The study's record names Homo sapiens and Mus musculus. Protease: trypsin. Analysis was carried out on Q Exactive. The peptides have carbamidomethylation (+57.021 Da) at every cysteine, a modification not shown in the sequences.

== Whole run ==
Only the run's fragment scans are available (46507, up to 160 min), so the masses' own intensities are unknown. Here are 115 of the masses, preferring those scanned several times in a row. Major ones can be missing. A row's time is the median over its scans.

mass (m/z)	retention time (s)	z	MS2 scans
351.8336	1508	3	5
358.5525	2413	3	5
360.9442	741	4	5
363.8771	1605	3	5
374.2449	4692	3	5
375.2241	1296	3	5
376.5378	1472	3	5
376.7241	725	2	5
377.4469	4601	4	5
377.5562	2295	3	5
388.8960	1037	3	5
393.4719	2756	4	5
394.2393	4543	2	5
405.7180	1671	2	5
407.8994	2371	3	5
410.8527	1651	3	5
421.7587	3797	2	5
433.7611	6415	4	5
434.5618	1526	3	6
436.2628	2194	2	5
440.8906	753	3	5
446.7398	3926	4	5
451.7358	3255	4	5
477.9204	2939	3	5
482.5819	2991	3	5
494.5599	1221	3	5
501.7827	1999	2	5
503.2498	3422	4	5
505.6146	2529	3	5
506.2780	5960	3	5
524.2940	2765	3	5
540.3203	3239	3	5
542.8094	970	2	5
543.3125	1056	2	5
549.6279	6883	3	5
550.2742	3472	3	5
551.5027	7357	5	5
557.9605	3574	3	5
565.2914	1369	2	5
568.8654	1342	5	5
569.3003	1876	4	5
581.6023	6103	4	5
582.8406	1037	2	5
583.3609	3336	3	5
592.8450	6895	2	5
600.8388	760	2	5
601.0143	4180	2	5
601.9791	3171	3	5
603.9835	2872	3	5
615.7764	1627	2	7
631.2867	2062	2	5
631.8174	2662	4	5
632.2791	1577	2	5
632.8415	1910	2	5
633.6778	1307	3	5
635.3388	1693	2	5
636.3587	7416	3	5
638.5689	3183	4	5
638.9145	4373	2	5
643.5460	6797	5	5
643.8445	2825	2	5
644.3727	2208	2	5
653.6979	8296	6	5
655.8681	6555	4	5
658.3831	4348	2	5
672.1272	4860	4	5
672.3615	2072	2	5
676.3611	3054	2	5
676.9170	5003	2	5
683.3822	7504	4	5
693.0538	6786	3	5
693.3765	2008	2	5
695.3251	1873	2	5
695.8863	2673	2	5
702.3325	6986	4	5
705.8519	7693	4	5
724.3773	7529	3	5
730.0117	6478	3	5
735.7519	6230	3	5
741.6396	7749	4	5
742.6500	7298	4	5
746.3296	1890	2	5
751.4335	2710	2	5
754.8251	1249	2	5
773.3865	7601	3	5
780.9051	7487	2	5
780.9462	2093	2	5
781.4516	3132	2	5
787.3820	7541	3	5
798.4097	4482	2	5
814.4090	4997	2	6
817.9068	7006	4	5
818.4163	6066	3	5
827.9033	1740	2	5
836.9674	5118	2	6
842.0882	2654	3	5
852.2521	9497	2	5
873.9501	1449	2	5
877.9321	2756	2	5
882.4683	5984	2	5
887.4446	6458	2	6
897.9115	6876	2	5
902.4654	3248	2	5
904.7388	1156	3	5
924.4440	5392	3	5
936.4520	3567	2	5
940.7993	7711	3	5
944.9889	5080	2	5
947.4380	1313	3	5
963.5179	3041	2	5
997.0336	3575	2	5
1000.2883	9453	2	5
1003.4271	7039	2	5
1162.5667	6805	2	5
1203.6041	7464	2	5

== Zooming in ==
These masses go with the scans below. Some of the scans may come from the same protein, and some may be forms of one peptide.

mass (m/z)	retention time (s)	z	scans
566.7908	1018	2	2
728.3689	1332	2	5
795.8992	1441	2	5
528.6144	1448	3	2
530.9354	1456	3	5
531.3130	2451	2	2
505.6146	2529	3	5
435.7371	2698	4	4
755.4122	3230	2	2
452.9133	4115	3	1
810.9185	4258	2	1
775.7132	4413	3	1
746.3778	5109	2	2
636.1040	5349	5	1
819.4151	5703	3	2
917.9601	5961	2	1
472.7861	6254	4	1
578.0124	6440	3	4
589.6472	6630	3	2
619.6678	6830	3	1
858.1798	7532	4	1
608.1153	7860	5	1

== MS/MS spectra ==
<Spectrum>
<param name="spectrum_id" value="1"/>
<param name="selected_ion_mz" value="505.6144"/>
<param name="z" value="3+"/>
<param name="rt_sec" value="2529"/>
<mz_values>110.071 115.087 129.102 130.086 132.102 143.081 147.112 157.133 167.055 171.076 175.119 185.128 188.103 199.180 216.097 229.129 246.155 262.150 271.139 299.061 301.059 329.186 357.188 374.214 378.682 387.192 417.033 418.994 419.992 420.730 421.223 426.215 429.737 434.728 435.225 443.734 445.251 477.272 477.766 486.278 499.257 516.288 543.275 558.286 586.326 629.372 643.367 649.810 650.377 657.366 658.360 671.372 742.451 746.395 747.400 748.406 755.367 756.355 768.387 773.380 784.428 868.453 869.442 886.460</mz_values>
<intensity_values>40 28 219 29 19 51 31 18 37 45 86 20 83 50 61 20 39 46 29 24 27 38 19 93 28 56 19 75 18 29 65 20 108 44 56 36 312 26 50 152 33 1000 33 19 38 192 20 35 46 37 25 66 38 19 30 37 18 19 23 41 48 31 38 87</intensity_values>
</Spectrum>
Peak labels: 115.087 [int. AA-CO], 143.081 [int. AA], 157.133 [int. IA-CO], 175.119 [y1], 185.128 [int. IA], 188.103 [a2], 216.097 [b2], 229.129 [y2-NH3], 246.155 [y2], 271.139 [int. AAQ], 357.188 [y3-NH3], 374.214 [y3], 378.682 [b7-NH3++], 387.192 [b7++], 420.730 [y8-NH3++], 434.728 [b8-H2O++], 435.225 [b8-NH3++], 443.734 [b8++], 445.251 [y4], 499.257 [y5-NH3], 516.288 [y5], 586.326 [y11++], 629.372 [y6], 650.377 [y12++], 742.451 [y7], 755.367 [b7-H2O], 756.355 [b7-NH3], 773.380 [b7], 868.453 [b8-H2O], 869.442 [b8-NH3], 886.460 [b8]
What it could be:
1. NTKKEGDLIAAQAR [50%]
2. NTKKEGDLLAAQAR [50%]
Mass alone cannot separate the I and L versions.

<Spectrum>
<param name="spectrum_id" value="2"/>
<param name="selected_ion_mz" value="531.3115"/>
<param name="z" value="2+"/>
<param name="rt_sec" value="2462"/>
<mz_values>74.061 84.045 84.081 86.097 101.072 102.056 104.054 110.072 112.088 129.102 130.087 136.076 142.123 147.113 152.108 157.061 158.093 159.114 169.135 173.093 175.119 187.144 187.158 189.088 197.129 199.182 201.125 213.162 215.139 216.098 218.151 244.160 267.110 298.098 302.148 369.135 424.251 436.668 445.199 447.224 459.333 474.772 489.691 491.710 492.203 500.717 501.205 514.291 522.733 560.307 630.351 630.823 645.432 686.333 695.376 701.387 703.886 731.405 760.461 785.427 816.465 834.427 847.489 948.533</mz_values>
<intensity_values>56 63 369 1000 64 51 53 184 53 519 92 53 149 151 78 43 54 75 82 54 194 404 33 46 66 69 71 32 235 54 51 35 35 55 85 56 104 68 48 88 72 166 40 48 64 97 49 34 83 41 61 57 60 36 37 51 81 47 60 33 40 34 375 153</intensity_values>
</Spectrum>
Peak labels: 74.061 [imm. T], 84.081 [imm. K-NH3], 86.097 [imm. L/I], 129.102 [y1-H2O], 130.087 [y1-NH3], 147.113 [y1], 187.144 [a2], 189.088 [int. TS], 197.129 [b2-H2O], 201.125 [y2-NH3], 215.139 [b2], 218.151 [y2], 424.251 [y8++], 459.333 [y4], 474.772 [y9++], 645.432 [y6], 731.405 [b7], 760.461 [y7], 847.489 [y8], 948.533 [y9]
What it could be:
1. LTSDSVKLAK [99%]

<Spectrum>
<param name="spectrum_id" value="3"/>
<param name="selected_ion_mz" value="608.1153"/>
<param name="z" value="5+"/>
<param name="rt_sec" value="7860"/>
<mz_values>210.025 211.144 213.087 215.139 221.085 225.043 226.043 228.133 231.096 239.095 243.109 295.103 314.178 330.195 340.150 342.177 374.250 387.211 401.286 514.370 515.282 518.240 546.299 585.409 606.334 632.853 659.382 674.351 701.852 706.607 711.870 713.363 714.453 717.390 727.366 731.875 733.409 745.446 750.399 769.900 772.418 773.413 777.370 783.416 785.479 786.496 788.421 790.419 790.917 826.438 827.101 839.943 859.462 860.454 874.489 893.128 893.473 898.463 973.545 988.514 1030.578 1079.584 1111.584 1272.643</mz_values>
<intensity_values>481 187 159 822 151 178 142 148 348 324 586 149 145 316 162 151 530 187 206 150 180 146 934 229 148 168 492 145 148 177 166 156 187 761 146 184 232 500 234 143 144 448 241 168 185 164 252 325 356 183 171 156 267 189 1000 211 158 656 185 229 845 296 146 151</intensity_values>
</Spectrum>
Peak labels: 215.139 [b2], 330.195 [y6++], 374.250 [y3], 546.299 [y5], 659.382 [y6], 750.399 [y21+++], 783.416 [y22+++], 788.421 [y7], 826.438 [y23+++], 839.943 [y16++], 859.462 [y8], 898.463 [y25+++], 988.514 [y9]
What it could be:
1. ITESEEVVSREVSGIKAAYEAELGDARK [90%]

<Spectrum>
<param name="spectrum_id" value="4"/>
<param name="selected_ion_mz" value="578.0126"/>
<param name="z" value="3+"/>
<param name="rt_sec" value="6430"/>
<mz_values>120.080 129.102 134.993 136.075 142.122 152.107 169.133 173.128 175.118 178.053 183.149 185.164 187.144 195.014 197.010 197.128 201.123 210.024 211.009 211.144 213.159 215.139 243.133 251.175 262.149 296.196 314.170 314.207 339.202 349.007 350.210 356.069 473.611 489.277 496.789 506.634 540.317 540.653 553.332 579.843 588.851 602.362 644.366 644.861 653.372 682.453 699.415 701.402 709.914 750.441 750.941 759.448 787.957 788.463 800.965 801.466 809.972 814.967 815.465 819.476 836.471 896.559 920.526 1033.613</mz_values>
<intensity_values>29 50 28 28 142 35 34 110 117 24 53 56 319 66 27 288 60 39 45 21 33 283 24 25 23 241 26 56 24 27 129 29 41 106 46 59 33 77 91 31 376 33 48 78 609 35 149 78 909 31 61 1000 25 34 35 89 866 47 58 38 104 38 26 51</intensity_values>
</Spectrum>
Peak labels: 173.128 [int. TV-CO], 175.118 [y1], 183.149 [int. PI-CO], 185.164 [int. VL-CO], 187.144 [a2], 197.128 [b2-H2O], 201.123 [int. TV], 211.144 [int. PI], 213.159 [int. VL], 215.139 [b2], 243.133 [int. LE], 262.149 [y2], 296.196 [b3-H2O], 314.170 [int. LEA], 314.207 [b3], 339.202 [int. PIQ], 350.210 [y6++], 473.611 [y12+++], 489.277 [y4], 496.789 [y8++], 506.634 [y13+++], 540.317 [y14+++], 553.332 [y9++], 579.843 [y10-H2O++], 588.851 [y10++], 602.362 [y5], 644.366 [y11-H2O++], 644.861 [y11-NH3++], 653.372 [y11++], 699.415 [y6], 701.402 [y12-NH3++], 709.914 [y12++], 750.441 [y13-H2O++], 750.941 [y13-NH3++], 759.448 [y13++], 800.965 [y14-H2O++], 801.466 [y14-NH3++], 809.972 [y14++], 836.471 [y7], 896.559 [b8], 1033.613 [b9]
What it could be:
1. ITVLEALRHPIQVSR [99%]

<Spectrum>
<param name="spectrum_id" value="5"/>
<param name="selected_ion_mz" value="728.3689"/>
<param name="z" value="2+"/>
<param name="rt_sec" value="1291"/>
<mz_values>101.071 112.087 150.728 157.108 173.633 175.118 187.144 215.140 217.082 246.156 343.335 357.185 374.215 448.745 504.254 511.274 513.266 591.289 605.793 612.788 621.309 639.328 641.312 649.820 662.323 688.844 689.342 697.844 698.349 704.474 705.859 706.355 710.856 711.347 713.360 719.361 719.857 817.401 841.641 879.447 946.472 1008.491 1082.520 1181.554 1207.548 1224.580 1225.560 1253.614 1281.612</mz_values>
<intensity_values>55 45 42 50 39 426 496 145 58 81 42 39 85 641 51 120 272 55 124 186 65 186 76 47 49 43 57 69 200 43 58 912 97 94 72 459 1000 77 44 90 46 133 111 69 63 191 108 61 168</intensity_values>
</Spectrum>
Peak labels: 101.071 [imm. Q], 112.087 [imm. R-NH3], 157.108 [y1-H2O], 175.118 [y1], 187.144 [a2], 215.140 [b2], 217.082 [int. SE], 246.156 [y2], 357.185 [y3-NH3], 374.215 [y3], 448.745 [y7++], 504.254 [y8-H2O++], 511.274 [y4], 513.266 [y8++], 605.793 [b10++], 612.788 [y10-NH3++], 621.309 [y10++], 639.328 [y5], 641.312 [b11++], 719.361 [parent-H2O++], 719.857 [parent-NH3++], 817.401 [b7], 879.447 [y7-NH3], 1008.491 [y8-NH3], 1082.520 [b9], 1224.580 [y10-NH3], 1253.614 [a11], 1281.612 [b11]
What it could be:
1. TLSEETRQHQAR [99%]

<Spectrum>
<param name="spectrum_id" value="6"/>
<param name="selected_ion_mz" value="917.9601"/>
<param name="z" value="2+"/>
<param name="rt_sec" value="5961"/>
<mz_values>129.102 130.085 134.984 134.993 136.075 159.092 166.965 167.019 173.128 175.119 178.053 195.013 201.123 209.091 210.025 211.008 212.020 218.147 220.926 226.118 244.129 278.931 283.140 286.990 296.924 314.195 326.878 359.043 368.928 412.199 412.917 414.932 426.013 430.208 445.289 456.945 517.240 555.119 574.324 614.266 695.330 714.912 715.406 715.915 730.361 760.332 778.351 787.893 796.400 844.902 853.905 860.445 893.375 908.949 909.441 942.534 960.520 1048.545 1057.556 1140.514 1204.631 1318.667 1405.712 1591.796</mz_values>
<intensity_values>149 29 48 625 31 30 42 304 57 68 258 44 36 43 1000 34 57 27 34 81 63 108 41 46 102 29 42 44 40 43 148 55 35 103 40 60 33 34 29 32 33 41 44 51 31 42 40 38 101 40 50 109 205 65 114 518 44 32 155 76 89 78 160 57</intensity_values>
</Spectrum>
Peak labels: 129.102 [y1-H2O], 130.085 [y1-NH3], 159.092 [imm. W], 201.123 [y2-NH3], 218.147 [y2], 226.118 [b2-H2O], 244.129 [b2], 412.199 [b3-H2O], 430.208 [b3], 445.289 [y4], 517.240 [b4], 574.324 [y5], 614.266 [b5-NH3], 760.332 [b6-H2O], 778.351 [b6], 787.893 [y14-NH3++], 796.400 [y14++], 844.902 [b15++], 860.445 [y15++], 893.375 [b7], 908.949 [parent-H2O++], 909.441 [parent-NH3++], 942.534 [y9], 1057.556 [y10], 1204.631 [y11], 1318.667 [y12], 1405.712 [y13], 1591.796 [y14]
What it could be:
1. DKWSNFDPTGLERAAK [99%]

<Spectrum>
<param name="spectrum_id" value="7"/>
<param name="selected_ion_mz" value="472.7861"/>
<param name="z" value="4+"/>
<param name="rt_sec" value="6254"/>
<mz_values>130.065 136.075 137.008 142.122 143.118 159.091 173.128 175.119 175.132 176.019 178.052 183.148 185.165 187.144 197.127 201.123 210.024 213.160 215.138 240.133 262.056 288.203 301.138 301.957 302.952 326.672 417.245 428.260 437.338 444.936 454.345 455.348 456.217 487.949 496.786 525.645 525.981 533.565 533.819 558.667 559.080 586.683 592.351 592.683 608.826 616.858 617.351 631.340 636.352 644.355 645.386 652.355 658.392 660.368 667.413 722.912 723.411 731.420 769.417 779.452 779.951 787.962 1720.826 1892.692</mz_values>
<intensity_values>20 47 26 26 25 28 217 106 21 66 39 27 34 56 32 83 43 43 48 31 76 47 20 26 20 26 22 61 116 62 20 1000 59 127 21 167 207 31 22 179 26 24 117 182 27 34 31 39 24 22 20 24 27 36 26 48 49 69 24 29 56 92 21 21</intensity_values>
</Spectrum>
Relative to scan 4, the neutral mass is about 156.10 Da heavier. Shared peaks include that scan's b2 and y1. Moved by the same mass, divided by the ion's charge: that scan's y6++ to 428.260 (y7++ here), y11++ to 731.420 (y12++ here), y12++ to 787.962 (y13++ here), y12+++ to 525.645 (y13+++ here), y13+++ to 558.667 (y14+++ here).
Peak labels: 175.119 [y1], 187.144 [a2], 197.127 [b2-H2O], 215.138 [b2], 428.260 [y7++], 444.936 [y11+++], 487.949 [y12+++], 496.786 [y8++], 525.645 [y13+++], 525.981 [y13+++ 13C], 558.667 [y14+++], 592.351 [y15+++], 592.683 [y15+++ 13C], 658.392 [y11-NH3++], 722.912 [y12-NH3++], 723.411 [y12-NH3++ 13C], 731.420 [y12++], 779.452 [b14++], 787.962 [y13++]
What it could be:
1. ITVLEALRHPIQVSRR [99%]

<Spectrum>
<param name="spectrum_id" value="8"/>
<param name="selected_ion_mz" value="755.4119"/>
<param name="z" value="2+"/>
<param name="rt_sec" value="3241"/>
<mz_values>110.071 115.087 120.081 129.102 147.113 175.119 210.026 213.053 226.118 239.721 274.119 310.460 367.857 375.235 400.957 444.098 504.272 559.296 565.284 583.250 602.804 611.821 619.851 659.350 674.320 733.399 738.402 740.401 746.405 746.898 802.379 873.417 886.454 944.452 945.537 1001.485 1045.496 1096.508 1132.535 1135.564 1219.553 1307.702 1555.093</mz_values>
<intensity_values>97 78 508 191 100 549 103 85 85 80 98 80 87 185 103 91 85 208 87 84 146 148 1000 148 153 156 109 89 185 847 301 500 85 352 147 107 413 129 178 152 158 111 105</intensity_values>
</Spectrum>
Peak labels: 110.071 [imm. H], 115.087 [a2], 175.119 [y1], 375.235 [y3], 504.272 [y4], 559.296 [b10-H2O++], 565.284 [b5], 602.804 [b11-H2O++], 619.851 [y10++], 659.350 [b12-H2O++], 746.405 [parent-H2O++], 746.898 [parent-NH3++], 945.537 [y8]
What it could be:
1. AAEHRQTVLESIR [99%]

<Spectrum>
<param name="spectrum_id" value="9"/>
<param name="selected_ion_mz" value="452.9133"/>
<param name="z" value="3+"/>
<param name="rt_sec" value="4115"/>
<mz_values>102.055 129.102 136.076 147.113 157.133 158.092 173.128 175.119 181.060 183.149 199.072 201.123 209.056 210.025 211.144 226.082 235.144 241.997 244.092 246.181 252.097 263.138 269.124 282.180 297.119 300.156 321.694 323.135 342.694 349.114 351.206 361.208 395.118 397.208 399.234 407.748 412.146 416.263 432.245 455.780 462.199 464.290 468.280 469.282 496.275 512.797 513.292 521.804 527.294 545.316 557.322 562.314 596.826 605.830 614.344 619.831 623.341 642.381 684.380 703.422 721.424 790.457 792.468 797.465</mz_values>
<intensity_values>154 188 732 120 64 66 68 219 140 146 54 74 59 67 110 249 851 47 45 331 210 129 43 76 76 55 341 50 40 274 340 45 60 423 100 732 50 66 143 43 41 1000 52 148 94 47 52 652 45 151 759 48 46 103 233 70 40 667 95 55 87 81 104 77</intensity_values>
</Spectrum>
Peak labels: 102.055 [a1], 158.092 [y1-NH3], 175.119 [y1], 226.082 [b2-H2O], 244.092 [b2], 297.119 [b3-H2O], 300.156 [int. ADI], 342.694 [y5-NH3++], 351.206 [y5++], 399.234 [y3-NH3], 407.748 [y6++], 412.146 [b4-H2O], 416.263 [y3], 455.780 [y7-NH3++], 464.290 [y7++], 512.797 [y8-H2O++], 513.292 [y8-NH3++], 521.804 [y8++], 527.294 [y4-H2O], 557.322 [y9++], 605.830 [y10-NH3++], 614.344 [y10++], 684.380 [y5-NH3], 797.465 [y6-NH3]
What it could be:
1. ENADIIREQIR [99%]

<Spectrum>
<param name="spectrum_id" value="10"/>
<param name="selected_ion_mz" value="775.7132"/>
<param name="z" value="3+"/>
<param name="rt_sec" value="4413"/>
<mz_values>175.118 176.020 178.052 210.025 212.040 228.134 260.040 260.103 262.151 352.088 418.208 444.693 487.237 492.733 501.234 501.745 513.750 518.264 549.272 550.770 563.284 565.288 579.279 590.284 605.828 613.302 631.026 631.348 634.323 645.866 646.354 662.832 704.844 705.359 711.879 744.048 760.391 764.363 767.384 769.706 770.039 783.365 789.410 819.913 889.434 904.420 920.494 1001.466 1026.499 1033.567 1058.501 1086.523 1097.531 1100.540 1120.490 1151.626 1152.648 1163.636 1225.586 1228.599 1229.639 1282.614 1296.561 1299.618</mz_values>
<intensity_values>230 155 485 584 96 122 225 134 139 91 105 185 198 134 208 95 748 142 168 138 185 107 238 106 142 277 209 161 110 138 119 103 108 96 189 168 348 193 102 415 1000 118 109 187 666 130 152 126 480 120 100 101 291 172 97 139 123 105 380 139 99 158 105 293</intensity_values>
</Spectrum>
Peak labels: 175.118 [y1], 228.134 [int. NL], 262.151 [y2], 444.693 [b8++], 501.234 [b9++], 513.750 [y8++], 518.264 [y4], 549.272 [y9++], 550.770 [b10++], 579.279 [b11++], 613.302 [y11++], 631.348 [y5], 662.832 [y12++], 760.391 [y6], 767.384 [y14-H2O++], 769.706 [parent-H2O+++], 770.039 [parent-NH3+++], 783.365 [b15++], 819.913 [y15++], 889.434 [y7], 904.420 [b17++], 1001.466 [b9], 1026.499 [y8], 1097.531 [y9], 1100.540 [b10], 1225.586 [y11], 1228.599 [b12], 1282.614 [b13-NH3], 1299.618 [b13]
What it could be:
1. QSAERN[Deamidated]SNLVGAAHEELQQSR [90%]
2. QSAERNSN[Deamidated]LVGAAHEELQQSR [5%]
The peaks do not settle the modification site.

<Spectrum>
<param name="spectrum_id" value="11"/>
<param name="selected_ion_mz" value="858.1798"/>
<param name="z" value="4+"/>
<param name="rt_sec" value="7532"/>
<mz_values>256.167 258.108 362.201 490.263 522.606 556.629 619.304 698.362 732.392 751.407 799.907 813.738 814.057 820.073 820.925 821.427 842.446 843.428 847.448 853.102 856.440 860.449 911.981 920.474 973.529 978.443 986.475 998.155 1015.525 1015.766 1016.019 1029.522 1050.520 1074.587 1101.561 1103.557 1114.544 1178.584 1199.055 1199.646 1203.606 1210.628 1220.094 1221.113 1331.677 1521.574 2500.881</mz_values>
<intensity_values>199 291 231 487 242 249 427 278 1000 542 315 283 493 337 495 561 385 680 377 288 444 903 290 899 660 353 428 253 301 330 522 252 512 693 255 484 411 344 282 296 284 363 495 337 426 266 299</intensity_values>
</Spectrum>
Peak labels: 258.108 [int. QE], 362.201 [y3], 490.263 [y4], 619.304 [y5], 698.362 [b12-H2O++], 732.392 [y6], 820.925 [b14++], 821.427 [b14++ 13C], 842.446 [y7-H2O], 843.428 [y7-NH3], 847.448 [b15-H2O++], 856.440 [b15++], 860.449 [y7], 920.474 [b16++], 973.529 [y8], 986.475 [b8], 1074.587 [y9], 1114.544 [b9], 1178.584 [b20++], 1220.094 [b21-H2O++], 1331.677 [y11]
What it could be:
1. ELEHSRYAKDALNLAQMQEQTLQLEQQSK [90%]

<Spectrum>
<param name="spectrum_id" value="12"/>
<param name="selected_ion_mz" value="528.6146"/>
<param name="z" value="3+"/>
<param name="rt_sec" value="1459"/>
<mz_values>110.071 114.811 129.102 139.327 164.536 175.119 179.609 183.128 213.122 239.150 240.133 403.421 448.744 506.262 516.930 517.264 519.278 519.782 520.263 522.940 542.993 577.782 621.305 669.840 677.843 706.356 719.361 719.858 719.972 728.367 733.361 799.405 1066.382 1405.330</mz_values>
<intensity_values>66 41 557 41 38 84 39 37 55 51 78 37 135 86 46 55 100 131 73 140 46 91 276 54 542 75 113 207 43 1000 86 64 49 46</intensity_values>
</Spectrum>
Against scan 5, the neutral mass is about 128.10 Da heavier. Shared peaks include scan 5's y1, y7++ and y10++. Shifted by that mass, divided by the ion's charge: that scan's b10++ to 669.840 (b11++ here).
Peak labels: 110.071 [imm. H], 175.119 [y1], 213.122 [b2-NH3], 448.744 [y7++], 522.940 [parent-NH3+++], 577.782 [y9++], 621.305 [y10++], 669.840 [b11++], 677.843 [y11++], 719.361 [y12-H2O++], 719.858 [y12-NH3++], 728.367 [y12++]
What it could be:
1. KTLSEETRQHQAR [99%]

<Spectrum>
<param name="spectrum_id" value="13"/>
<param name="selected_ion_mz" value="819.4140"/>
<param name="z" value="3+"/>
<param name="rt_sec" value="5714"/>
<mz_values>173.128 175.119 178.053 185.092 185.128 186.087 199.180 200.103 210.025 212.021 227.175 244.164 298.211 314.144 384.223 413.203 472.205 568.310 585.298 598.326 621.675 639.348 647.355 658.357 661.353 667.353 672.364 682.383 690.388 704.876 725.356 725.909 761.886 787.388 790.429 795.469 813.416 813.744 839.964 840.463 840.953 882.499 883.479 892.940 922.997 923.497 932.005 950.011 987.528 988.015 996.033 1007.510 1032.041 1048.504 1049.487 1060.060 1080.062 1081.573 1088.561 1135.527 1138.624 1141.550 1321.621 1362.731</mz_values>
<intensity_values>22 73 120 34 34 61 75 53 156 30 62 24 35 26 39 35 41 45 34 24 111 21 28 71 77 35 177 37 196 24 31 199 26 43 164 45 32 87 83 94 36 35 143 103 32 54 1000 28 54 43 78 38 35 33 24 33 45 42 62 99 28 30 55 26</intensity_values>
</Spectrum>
Peak labels: 175.119 [y1], 568.310 [b11++], 661.353 [b12++], 667.353 [b7], 672.364 [y6], 704.876 [b13++], 725.356 [y12++], 761.886 [b14++], 787.388 [y7], 813.416 [parent-H2O+++], 813.744 [parent-NH3+++], 892.940 [b16++], 1007.510 [b10], 1048.504 [y9], 1135.527 [y10], 1141.550 [b21++], 1321.621 [y11]
What it could be:
1. GLGDRPAPKDKWSNFDPTGLER [90%]

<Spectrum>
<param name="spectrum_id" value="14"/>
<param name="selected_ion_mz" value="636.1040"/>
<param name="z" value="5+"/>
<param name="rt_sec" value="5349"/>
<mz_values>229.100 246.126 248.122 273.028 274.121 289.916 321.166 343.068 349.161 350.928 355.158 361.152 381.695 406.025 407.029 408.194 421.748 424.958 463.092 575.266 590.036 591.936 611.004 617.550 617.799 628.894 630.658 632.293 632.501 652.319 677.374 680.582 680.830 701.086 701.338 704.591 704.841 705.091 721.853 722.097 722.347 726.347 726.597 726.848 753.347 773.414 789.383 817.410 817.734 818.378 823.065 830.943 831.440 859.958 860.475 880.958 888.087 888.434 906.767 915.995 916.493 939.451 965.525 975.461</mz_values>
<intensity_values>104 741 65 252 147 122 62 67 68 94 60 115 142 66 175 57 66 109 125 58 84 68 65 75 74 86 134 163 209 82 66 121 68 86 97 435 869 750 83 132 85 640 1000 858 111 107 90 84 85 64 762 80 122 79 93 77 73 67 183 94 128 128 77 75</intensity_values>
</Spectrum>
Peak labels: 246.126 [a2], 274.121 [b2], 349.161 [int. PGGH], 355.158 [b7++], 361.152 [b3], 381.695 [y6++], 575.266 [y9++], 632.501 [parent-NH3^5], 753.347 [y12++], 823.065 [y20+++], 906.767 [y23+++], 975.461 [y16++]
What it could be:
1. CLSPGGHPTYRPAYLLENEEEERNSRT at M+1 [90%]

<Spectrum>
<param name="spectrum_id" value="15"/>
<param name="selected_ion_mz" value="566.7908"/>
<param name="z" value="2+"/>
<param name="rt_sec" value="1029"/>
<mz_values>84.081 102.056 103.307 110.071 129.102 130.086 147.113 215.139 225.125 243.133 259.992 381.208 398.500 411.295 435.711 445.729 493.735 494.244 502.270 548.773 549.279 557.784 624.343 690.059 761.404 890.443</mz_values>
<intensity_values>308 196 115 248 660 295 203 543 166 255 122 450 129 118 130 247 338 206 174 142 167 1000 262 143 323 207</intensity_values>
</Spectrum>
Peak labels: 84.081 [imm. K-NH3], 102.056 [a1], 110.071 [imm. H], 129.102 [y1-H2O], 130.086 [y1-NH3], 147.113 [y1], 215.139 [a2], 225.125 [b2-H2O], 243.133 [b2], 381.208 [y3], 445.729 [y7++], 493.735 [b8++], 502.270 [y8++], 557.784 [parent-H2O++], 624.343 [y5], 761.404 [y6], 890.443 [y7]
What it could be:
1. ELEHSRYAK [99%]

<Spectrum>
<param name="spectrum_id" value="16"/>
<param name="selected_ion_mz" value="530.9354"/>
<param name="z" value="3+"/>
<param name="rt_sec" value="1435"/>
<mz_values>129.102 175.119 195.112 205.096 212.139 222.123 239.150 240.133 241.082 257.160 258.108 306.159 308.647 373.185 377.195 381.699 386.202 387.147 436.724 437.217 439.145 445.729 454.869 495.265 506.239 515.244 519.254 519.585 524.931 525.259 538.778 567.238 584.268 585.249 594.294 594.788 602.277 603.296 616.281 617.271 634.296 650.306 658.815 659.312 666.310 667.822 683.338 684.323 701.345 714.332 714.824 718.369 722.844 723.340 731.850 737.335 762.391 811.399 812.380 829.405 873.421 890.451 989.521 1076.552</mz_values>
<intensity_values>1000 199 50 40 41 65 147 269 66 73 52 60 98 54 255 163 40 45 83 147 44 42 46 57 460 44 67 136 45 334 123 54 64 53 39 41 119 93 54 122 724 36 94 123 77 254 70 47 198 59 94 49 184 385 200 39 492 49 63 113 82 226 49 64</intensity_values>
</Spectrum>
Peak labels: 175.119 [y1], 239.150 [b2-H2O], 240.133 [b2-NH3], 257.160 [b2], 258.108 [int. QE], 306.159 [y2], 308.647 [y5-H2O++], 373.185 [y6-NH3++], 377.195 [y3], 381.699 [y6++], 386.202 [b3], 387.147 [int. QEE], 436.724 [y7-H2O++], 437.217 [y7-NH3++], 445.729 [y7++], 495.265 [y8++], 506.239 [y4], 515.244 [b4], 524.931 [parent-H2O+++], 525.259 [parent-NH3+++], 538.778 [y9++], 584.268 [b5-H2O], 585.249 [b5-NH3], 594.294 [y10-H2O++], 594.788 [y10-NH3++], 602.277 [b5], 603.296 [y10++], 616.281 [y5-H2O], 617.271 [y5-NH3], 634.296 [y5], 658.815 [y11-H2O++], 659.312 [y11-NH3++], 667.822 [y11++], 683.338 [b6-H2O], 684.323 [b6-NH3], 701.345 [b6], 722.844 [y12-H2O++], 723.340 [y12-NH3++], 731.850 [y12++], 762.391 [y6], 811.399 [b7-H2O], 812.380 [b7-NH3], 829.405 [b7], 873.421 [y7-NH3], 890.451 [y7], 989.521 [y8], 1076.552 [y9]
What it could be:
1. KQEESVQKQEAMR [99%]

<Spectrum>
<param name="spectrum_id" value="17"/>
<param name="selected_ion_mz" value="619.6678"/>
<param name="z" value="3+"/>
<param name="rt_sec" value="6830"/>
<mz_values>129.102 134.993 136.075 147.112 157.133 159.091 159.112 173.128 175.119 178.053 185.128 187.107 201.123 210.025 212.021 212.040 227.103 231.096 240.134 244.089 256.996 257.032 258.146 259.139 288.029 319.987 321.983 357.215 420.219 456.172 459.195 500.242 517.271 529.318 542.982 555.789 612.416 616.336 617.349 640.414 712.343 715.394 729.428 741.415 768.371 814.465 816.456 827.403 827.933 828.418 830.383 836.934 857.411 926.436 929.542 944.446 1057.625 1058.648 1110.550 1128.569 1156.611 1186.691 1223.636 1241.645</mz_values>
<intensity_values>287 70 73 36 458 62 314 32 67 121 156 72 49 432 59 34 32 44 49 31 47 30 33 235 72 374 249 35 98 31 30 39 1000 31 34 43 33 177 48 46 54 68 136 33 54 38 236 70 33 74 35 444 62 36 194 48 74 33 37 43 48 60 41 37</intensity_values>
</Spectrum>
Peak labels: 157.133 [a2], 159.091 [imm. W], 173.128 [int. LS-CO], 175.119 [y1], 185.128 [b2], 201.123 [int. LS], 240.134 [int. EK-H2O], 258.146 [int. EK], 259.139 [y5++], 420.219 [y4], 500.242 [y5-NH3], 517.271 [y5], 529.318 [y10++], 555.789 [b11-H2O++], 616.336 [y6], 715.394 [y13++], 729.428 [y7], 816.456 [y8], 827.933 [y16-H2O++], 828.418 [y16-NH3++], 836.934 [y16++], 929.542 [y9], 1057.625 [y10], 1110.550 [b11-H2O], 1128.569 [b11], 1186.691 [y11], 1223.636 [b12-H2O], 1241.645 [b12]
What it could be:
1. ALGGEGWEKLSLVPSSAR [99%]

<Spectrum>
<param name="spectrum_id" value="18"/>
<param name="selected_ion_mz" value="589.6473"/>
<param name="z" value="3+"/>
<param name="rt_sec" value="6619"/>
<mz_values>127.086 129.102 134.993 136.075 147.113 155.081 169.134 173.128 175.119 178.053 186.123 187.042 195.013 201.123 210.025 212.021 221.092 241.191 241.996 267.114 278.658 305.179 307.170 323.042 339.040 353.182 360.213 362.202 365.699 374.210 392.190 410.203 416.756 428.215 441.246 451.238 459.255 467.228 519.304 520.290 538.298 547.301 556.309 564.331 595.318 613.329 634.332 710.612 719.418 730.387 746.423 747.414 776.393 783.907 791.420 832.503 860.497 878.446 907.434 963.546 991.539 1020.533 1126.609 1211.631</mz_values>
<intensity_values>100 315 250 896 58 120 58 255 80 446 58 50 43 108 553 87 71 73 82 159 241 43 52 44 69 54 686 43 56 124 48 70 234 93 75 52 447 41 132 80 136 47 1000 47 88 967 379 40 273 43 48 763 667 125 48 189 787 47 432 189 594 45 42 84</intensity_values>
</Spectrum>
Peak labels: 127.086 [int. GP-CO], 129.102 [y1-H2O], 136.075 [imm. Y], 147.113 [y1], 155.081 [int. GP], 173.128 [a2], 186.123 [y2-H2O], 201.123 [b2], 221.092 [int. YG], 278.658 [y6++], 305.179 [y3], 307.170 [y7++], 353.182 [int. PPGT], 362.202 [y4], 365.699 [b6-NH3++], 374.210 [b6++], 410.203 [int. PPGTG], 441.246 [y5-H2O], 459.255 [y5], 520.290 [b4], 538.298 [y6-H2O], 547.301 [int. LYRN], 556.309 [y6], 595.318 [y7-H2O], 613.329 [y7], 634.332 [b5], 719.418 [a6], 730.387 [b6-NH3], 747.414 [b6], 776.393 [y8], 783.907 [y14++], 832.503 [a7], 860.497 [b7], 907.434 [y9], 963.546 [a8], 991.539 [b8], 1211.631 [b10]
What it could be:
1. SLYRNILMYGPPGTGK [99%]

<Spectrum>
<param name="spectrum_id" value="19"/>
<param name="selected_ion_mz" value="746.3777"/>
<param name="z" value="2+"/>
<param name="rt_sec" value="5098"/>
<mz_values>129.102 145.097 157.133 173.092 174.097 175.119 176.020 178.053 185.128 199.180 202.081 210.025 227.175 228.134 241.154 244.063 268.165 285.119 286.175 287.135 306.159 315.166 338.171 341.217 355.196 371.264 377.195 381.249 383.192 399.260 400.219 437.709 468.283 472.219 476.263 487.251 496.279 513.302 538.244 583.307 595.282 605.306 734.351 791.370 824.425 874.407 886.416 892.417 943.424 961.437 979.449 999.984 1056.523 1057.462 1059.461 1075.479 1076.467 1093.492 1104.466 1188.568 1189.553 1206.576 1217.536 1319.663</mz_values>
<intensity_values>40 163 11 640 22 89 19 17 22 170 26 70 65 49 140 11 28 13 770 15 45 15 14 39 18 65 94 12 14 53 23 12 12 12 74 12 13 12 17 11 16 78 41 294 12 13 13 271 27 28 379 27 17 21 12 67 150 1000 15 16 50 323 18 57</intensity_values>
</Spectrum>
Peak labels: 145.097 [a2], 157.133 [int. AL-CO], 173.092 [b2], 174.097 [b2 13C], 175.119 [y1], 185.128 [int. AL], 199.180 [int. LI-CO], 202.081 [int. NS], 227.175 [int. LI], 228.134 [int. IN], 268.165 [b3-H2O], 286.175 [b3], 306.159 [y2], 315.166 [int. INS], 341.217 [int. LIN], 371.264 [a4], 377.195 [y3], 381.249 [b4-H2O], 399.260 [b4], 437.709 [y8-H2O++], 476.263 [y4], 496.279 [b5-NH3], 513.302 [b5], 538.244 [y10-H2O++], 583.307 [b6-NH3], 595.282 [y11-NH3++], 605.306 [y5], 734.351 [y6], 791.370 [y7], 874.407 [y8-H2O], 892.417 [y8], 961.437 [y9-H2O], 979.449 [y9], 1075.479 [y10-H2O], 1076.467 [y10-NH3], 1093.492 [y10], 1188.568 [y11-H2O], 1189.553 [y11-NH3], 1206.576 [y11], 1319.663 [y12]
What it could be:
1. TALINSTGEEVAMR [99%]

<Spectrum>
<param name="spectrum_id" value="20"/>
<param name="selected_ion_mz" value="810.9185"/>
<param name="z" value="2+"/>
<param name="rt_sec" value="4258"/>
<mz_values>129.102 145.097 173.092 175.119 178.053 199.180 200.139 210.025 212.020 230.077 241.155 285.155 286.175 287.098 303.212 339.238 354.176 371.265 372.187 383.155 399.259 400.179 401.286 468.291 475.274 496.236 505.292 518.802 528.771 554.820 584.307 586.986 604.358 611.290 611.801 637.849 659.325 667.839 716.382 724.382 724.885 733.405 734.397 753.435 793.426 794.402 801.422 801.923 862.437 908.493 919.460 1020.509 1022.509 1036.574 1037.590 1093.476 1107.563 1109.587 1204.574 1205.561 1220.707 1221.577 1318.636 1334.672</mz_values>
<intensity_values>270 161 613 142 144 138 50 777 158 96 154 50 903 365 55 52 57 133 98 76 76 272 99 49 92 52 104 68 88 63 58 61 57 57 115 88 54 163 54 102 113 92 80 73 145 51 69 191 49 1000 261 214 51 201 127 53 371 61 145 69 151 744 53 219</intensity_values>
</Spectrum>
Peak labels: 129.102 [y1-H2O], 145.097 [a2], 173.092 [b2], 286.175 [b3], 303.212 [y2], 371.265 [a4], 399.259 [b4], 505.292 [y4], 604.358 [y5], 611.290 [y11++], 659.325 [y12-NH3++], 667.839 [y12++], 716.382 [y6-NH3], 724.382 [y13++], 724.885 [y13++ 13C], 733.405 [y6], 801.422 [parent-H2O++], 801.923 [parent-NH3++], 862.437 [y7], 919.460 [y8], 1020.509 [y9], 1204.574 [y11-NH3], 1221.577 [y11], 1334.672 [y12]
What it could be:
1. TALINSTGEEVAMRK at M+1 [90%]

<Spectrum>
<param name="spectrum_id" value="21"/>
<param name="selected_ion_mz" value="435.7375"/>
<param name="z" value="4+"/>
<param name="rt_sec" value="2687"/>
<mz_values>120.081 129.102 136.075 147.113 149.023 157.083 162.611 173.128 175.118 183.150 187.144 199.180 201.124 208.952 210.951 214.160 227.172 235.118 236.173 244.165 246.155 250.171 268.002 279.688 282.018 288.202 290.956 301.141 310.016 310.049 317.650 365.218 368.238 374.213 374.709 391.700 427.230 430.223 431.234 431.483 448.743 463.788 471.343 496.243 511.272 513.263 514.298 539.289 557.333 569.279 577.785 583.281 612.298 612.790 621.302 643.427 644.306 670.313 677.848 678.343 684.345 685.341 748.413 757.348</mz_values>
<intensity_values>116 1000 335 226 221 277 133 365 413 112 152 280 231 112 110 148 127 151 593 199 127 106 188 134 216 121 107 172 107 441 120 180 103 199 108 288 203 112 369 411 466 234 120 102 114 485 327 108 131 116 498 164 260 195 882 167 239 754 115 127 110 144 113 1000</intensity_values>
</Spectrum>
Compared with scan 12, the neutral mass is about 156.10 Da heavier. Shared peaks include that scan's y1, y7++, y9++, y10++ and y11++.
Peak labels: 175.118 [y1], 246.155 [y2], 250.171 [b4++], 368.238 [b3-H2O], 374.213 [y3], 431.234 [parent-H2O++++], 431.483 [parent-NH3++++], 448.743 [y7++], 511.272 [y4], 513.263 [y8++], 577.785 [y9++], 612.298 [y10-H2O++], 612.790 [y10-NH3++], 621.302 [y10++], 677.848 [y11++], 678.343 [y11++ 13C]
What it could be:
1. RKTLSEETRQHQAR [99%]

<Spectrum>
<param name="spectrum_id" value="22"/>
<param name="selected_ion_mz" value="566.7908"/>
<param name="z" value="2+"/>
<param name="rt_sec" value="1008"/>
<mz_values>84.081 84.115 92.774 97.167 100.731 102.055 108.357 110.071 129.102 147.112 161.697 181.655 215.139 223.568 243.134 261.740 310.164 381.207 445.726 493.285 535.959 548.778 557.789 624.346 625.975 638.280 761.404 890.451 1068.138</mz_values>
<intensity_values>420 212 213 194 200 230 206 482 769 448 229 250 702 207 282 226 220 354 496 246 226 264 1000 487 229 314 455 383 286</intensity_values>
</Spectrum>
The same precursor as scan 15 and at about the same time. Shared peaks include that scan's b2, y1, y3, y5, y6, y7 and y7++.
Peak labels: 84.081 [imm. K-NH3], 102.055 [a1], 110.071 [imm. H], 129.102 [y1-H2O], 147.112 [y1], 215.139 [a2], 243.134 [b2], 381.207 [y3], 445.726 [y7++], 557.789 [parent-H2O++], 624.346 [y5], 761.404 [y6], 890.451 [y7]
What it could be:
1. ELEHSRYAK [99%]

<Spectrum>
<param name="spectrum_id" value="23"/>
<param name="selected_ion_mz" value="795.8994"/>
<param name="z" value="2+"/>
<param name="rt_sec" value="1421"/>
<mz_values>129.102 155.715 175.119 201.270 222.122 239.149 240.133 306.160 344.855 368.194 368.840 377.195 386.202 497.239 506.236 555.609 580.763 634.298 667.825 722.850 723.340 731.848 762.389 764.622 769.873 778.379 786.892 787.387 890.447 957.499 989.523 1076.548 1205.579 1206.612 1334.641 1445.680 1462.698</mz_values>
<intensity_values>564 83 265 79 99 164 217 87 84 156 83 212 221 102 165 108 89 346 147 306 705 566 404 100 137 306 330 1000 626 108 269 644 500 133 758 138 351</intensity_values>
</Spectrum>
The same neutral mass as scan 16, at another charge and at about the same time. Shared peaks include that scan's y4, y5, y6, y7, y8, y9, y11++ and y12++.
Peak labels: 175.119 [y1], 239.149 [b2-H2O], 240.133 [b2-NH3], 306.160 [y2], 368.194 [b3-H2O], 377.195 [y3], 386.202 [b3], 497.239 [b4-H2O], 506.236 [y4], 634.298 [y5], 667.825 [y11++], 722.850 [y12-H2O++], 723.340 [y12-NH3++], 731.848 [y12++], 762.389 [y6], 786.892 [parent-H2O++], 787.387 [parent-NH3++], 890.447 [y7], 957.499 [b8], 989.523 [y8], 1076.548 [y9], 1205.579 [y10], 1334.641 [y11], 1445.680 [y12-NH3], 1462.698 [y12]
What it could be:
1. KQEESVQKQEAMR [99%]

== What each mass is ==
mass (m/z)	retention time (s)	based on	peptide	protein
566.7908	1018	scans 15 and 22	ELEHSRYAK	ATAD3A (or a close relative)
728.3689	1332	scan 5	TLSEETRQHQAR	ATAD3A (or a close relative)
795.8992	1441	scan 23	KQEESVQKQEAMR	ATAD3A (or a close relative)
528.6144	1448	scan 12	KTLSEETRQHQAR	ATAD3A (or a close relative)
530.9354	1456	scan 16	KQEESVQKQEAMR	ATAD3A (or a close relative)
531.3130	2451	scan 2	LTSDSVKLAK	PC
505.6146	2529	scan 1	NTKKEGDLIAAQAR (I or L uncertain)	LMNA
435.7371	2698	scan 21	RKTLSEETRQHQAR	ATAD3A (or a close relative)
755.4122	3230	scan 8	AAEHRQTVLESIR	ATAD3A
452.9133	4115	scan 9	ENADIIREQIR	ATAD3A (or a close relative)
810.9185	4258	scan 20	TALINSTGEEVAMRK at M+1	LMNA
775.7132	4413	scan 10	QSAERN[Deamidated]SNLVGAAHEELQQSR (site uncertain)	LMNA
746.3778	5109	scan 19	TALINSTGEEVAMR	LMNA
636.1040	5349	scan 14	CLSPGGHPTYRPAYLLENEEEERNSRT at M+1	FLAD1
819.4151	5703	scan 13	GLGDRPAPKDKWSNFDPTGLER	ATAD3A (or a close relative)
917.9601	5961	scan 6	DKWSNFDPTGLERAAK	ATAD3A (or a close relative)
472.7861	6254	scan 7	ITVLEALRHPIQVSRR	ATAD3A (or a close relative)
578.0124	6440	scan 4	ITVLEALRHPIQVSR	ATAD3A (or a close relative)
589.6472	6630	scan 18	SLYRNILMYGPPGTGK	ATAD3A
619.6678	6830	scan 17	ALGGEGWEKLSLVPSSAR	FLAD1
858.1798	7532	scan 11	ELEHSRYAKDALNLAQMQEQTLQLEQQSK	ATAD3A
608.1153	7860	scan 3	ITESEEVVSREVSGIKAAYEAELGDARK	LMNA

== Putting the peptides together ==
- Scans 1, 3, 10, 19 and 20: 5 peptides of Prelamin-A/C (LMNA, P02545). These scans cover residues 63-90, 120-133, 276-296 and 528-542 of its 664 residues.
- Scans 4, 5, 6, 7, 8, 9, 11, 12, 13, 15, 16, 18, 21, 22 and 23: 13 peptides of ATPase family AAA domain-containing protein 3A (ATAD3A, Q9NVI7). These scans cover residues 36-60, 64-92, 116-129, 158-170, 202-212, 215-227, 291-306 and 343-358 of its 586 residues. 10 of the peptides could also come from a close relative.
- Scans 14 and 17: 2 peptides of FAD synthase (FLAD1, Q8NFF5). These scans cover residues 211-228 and 561-587 of its 587 residues.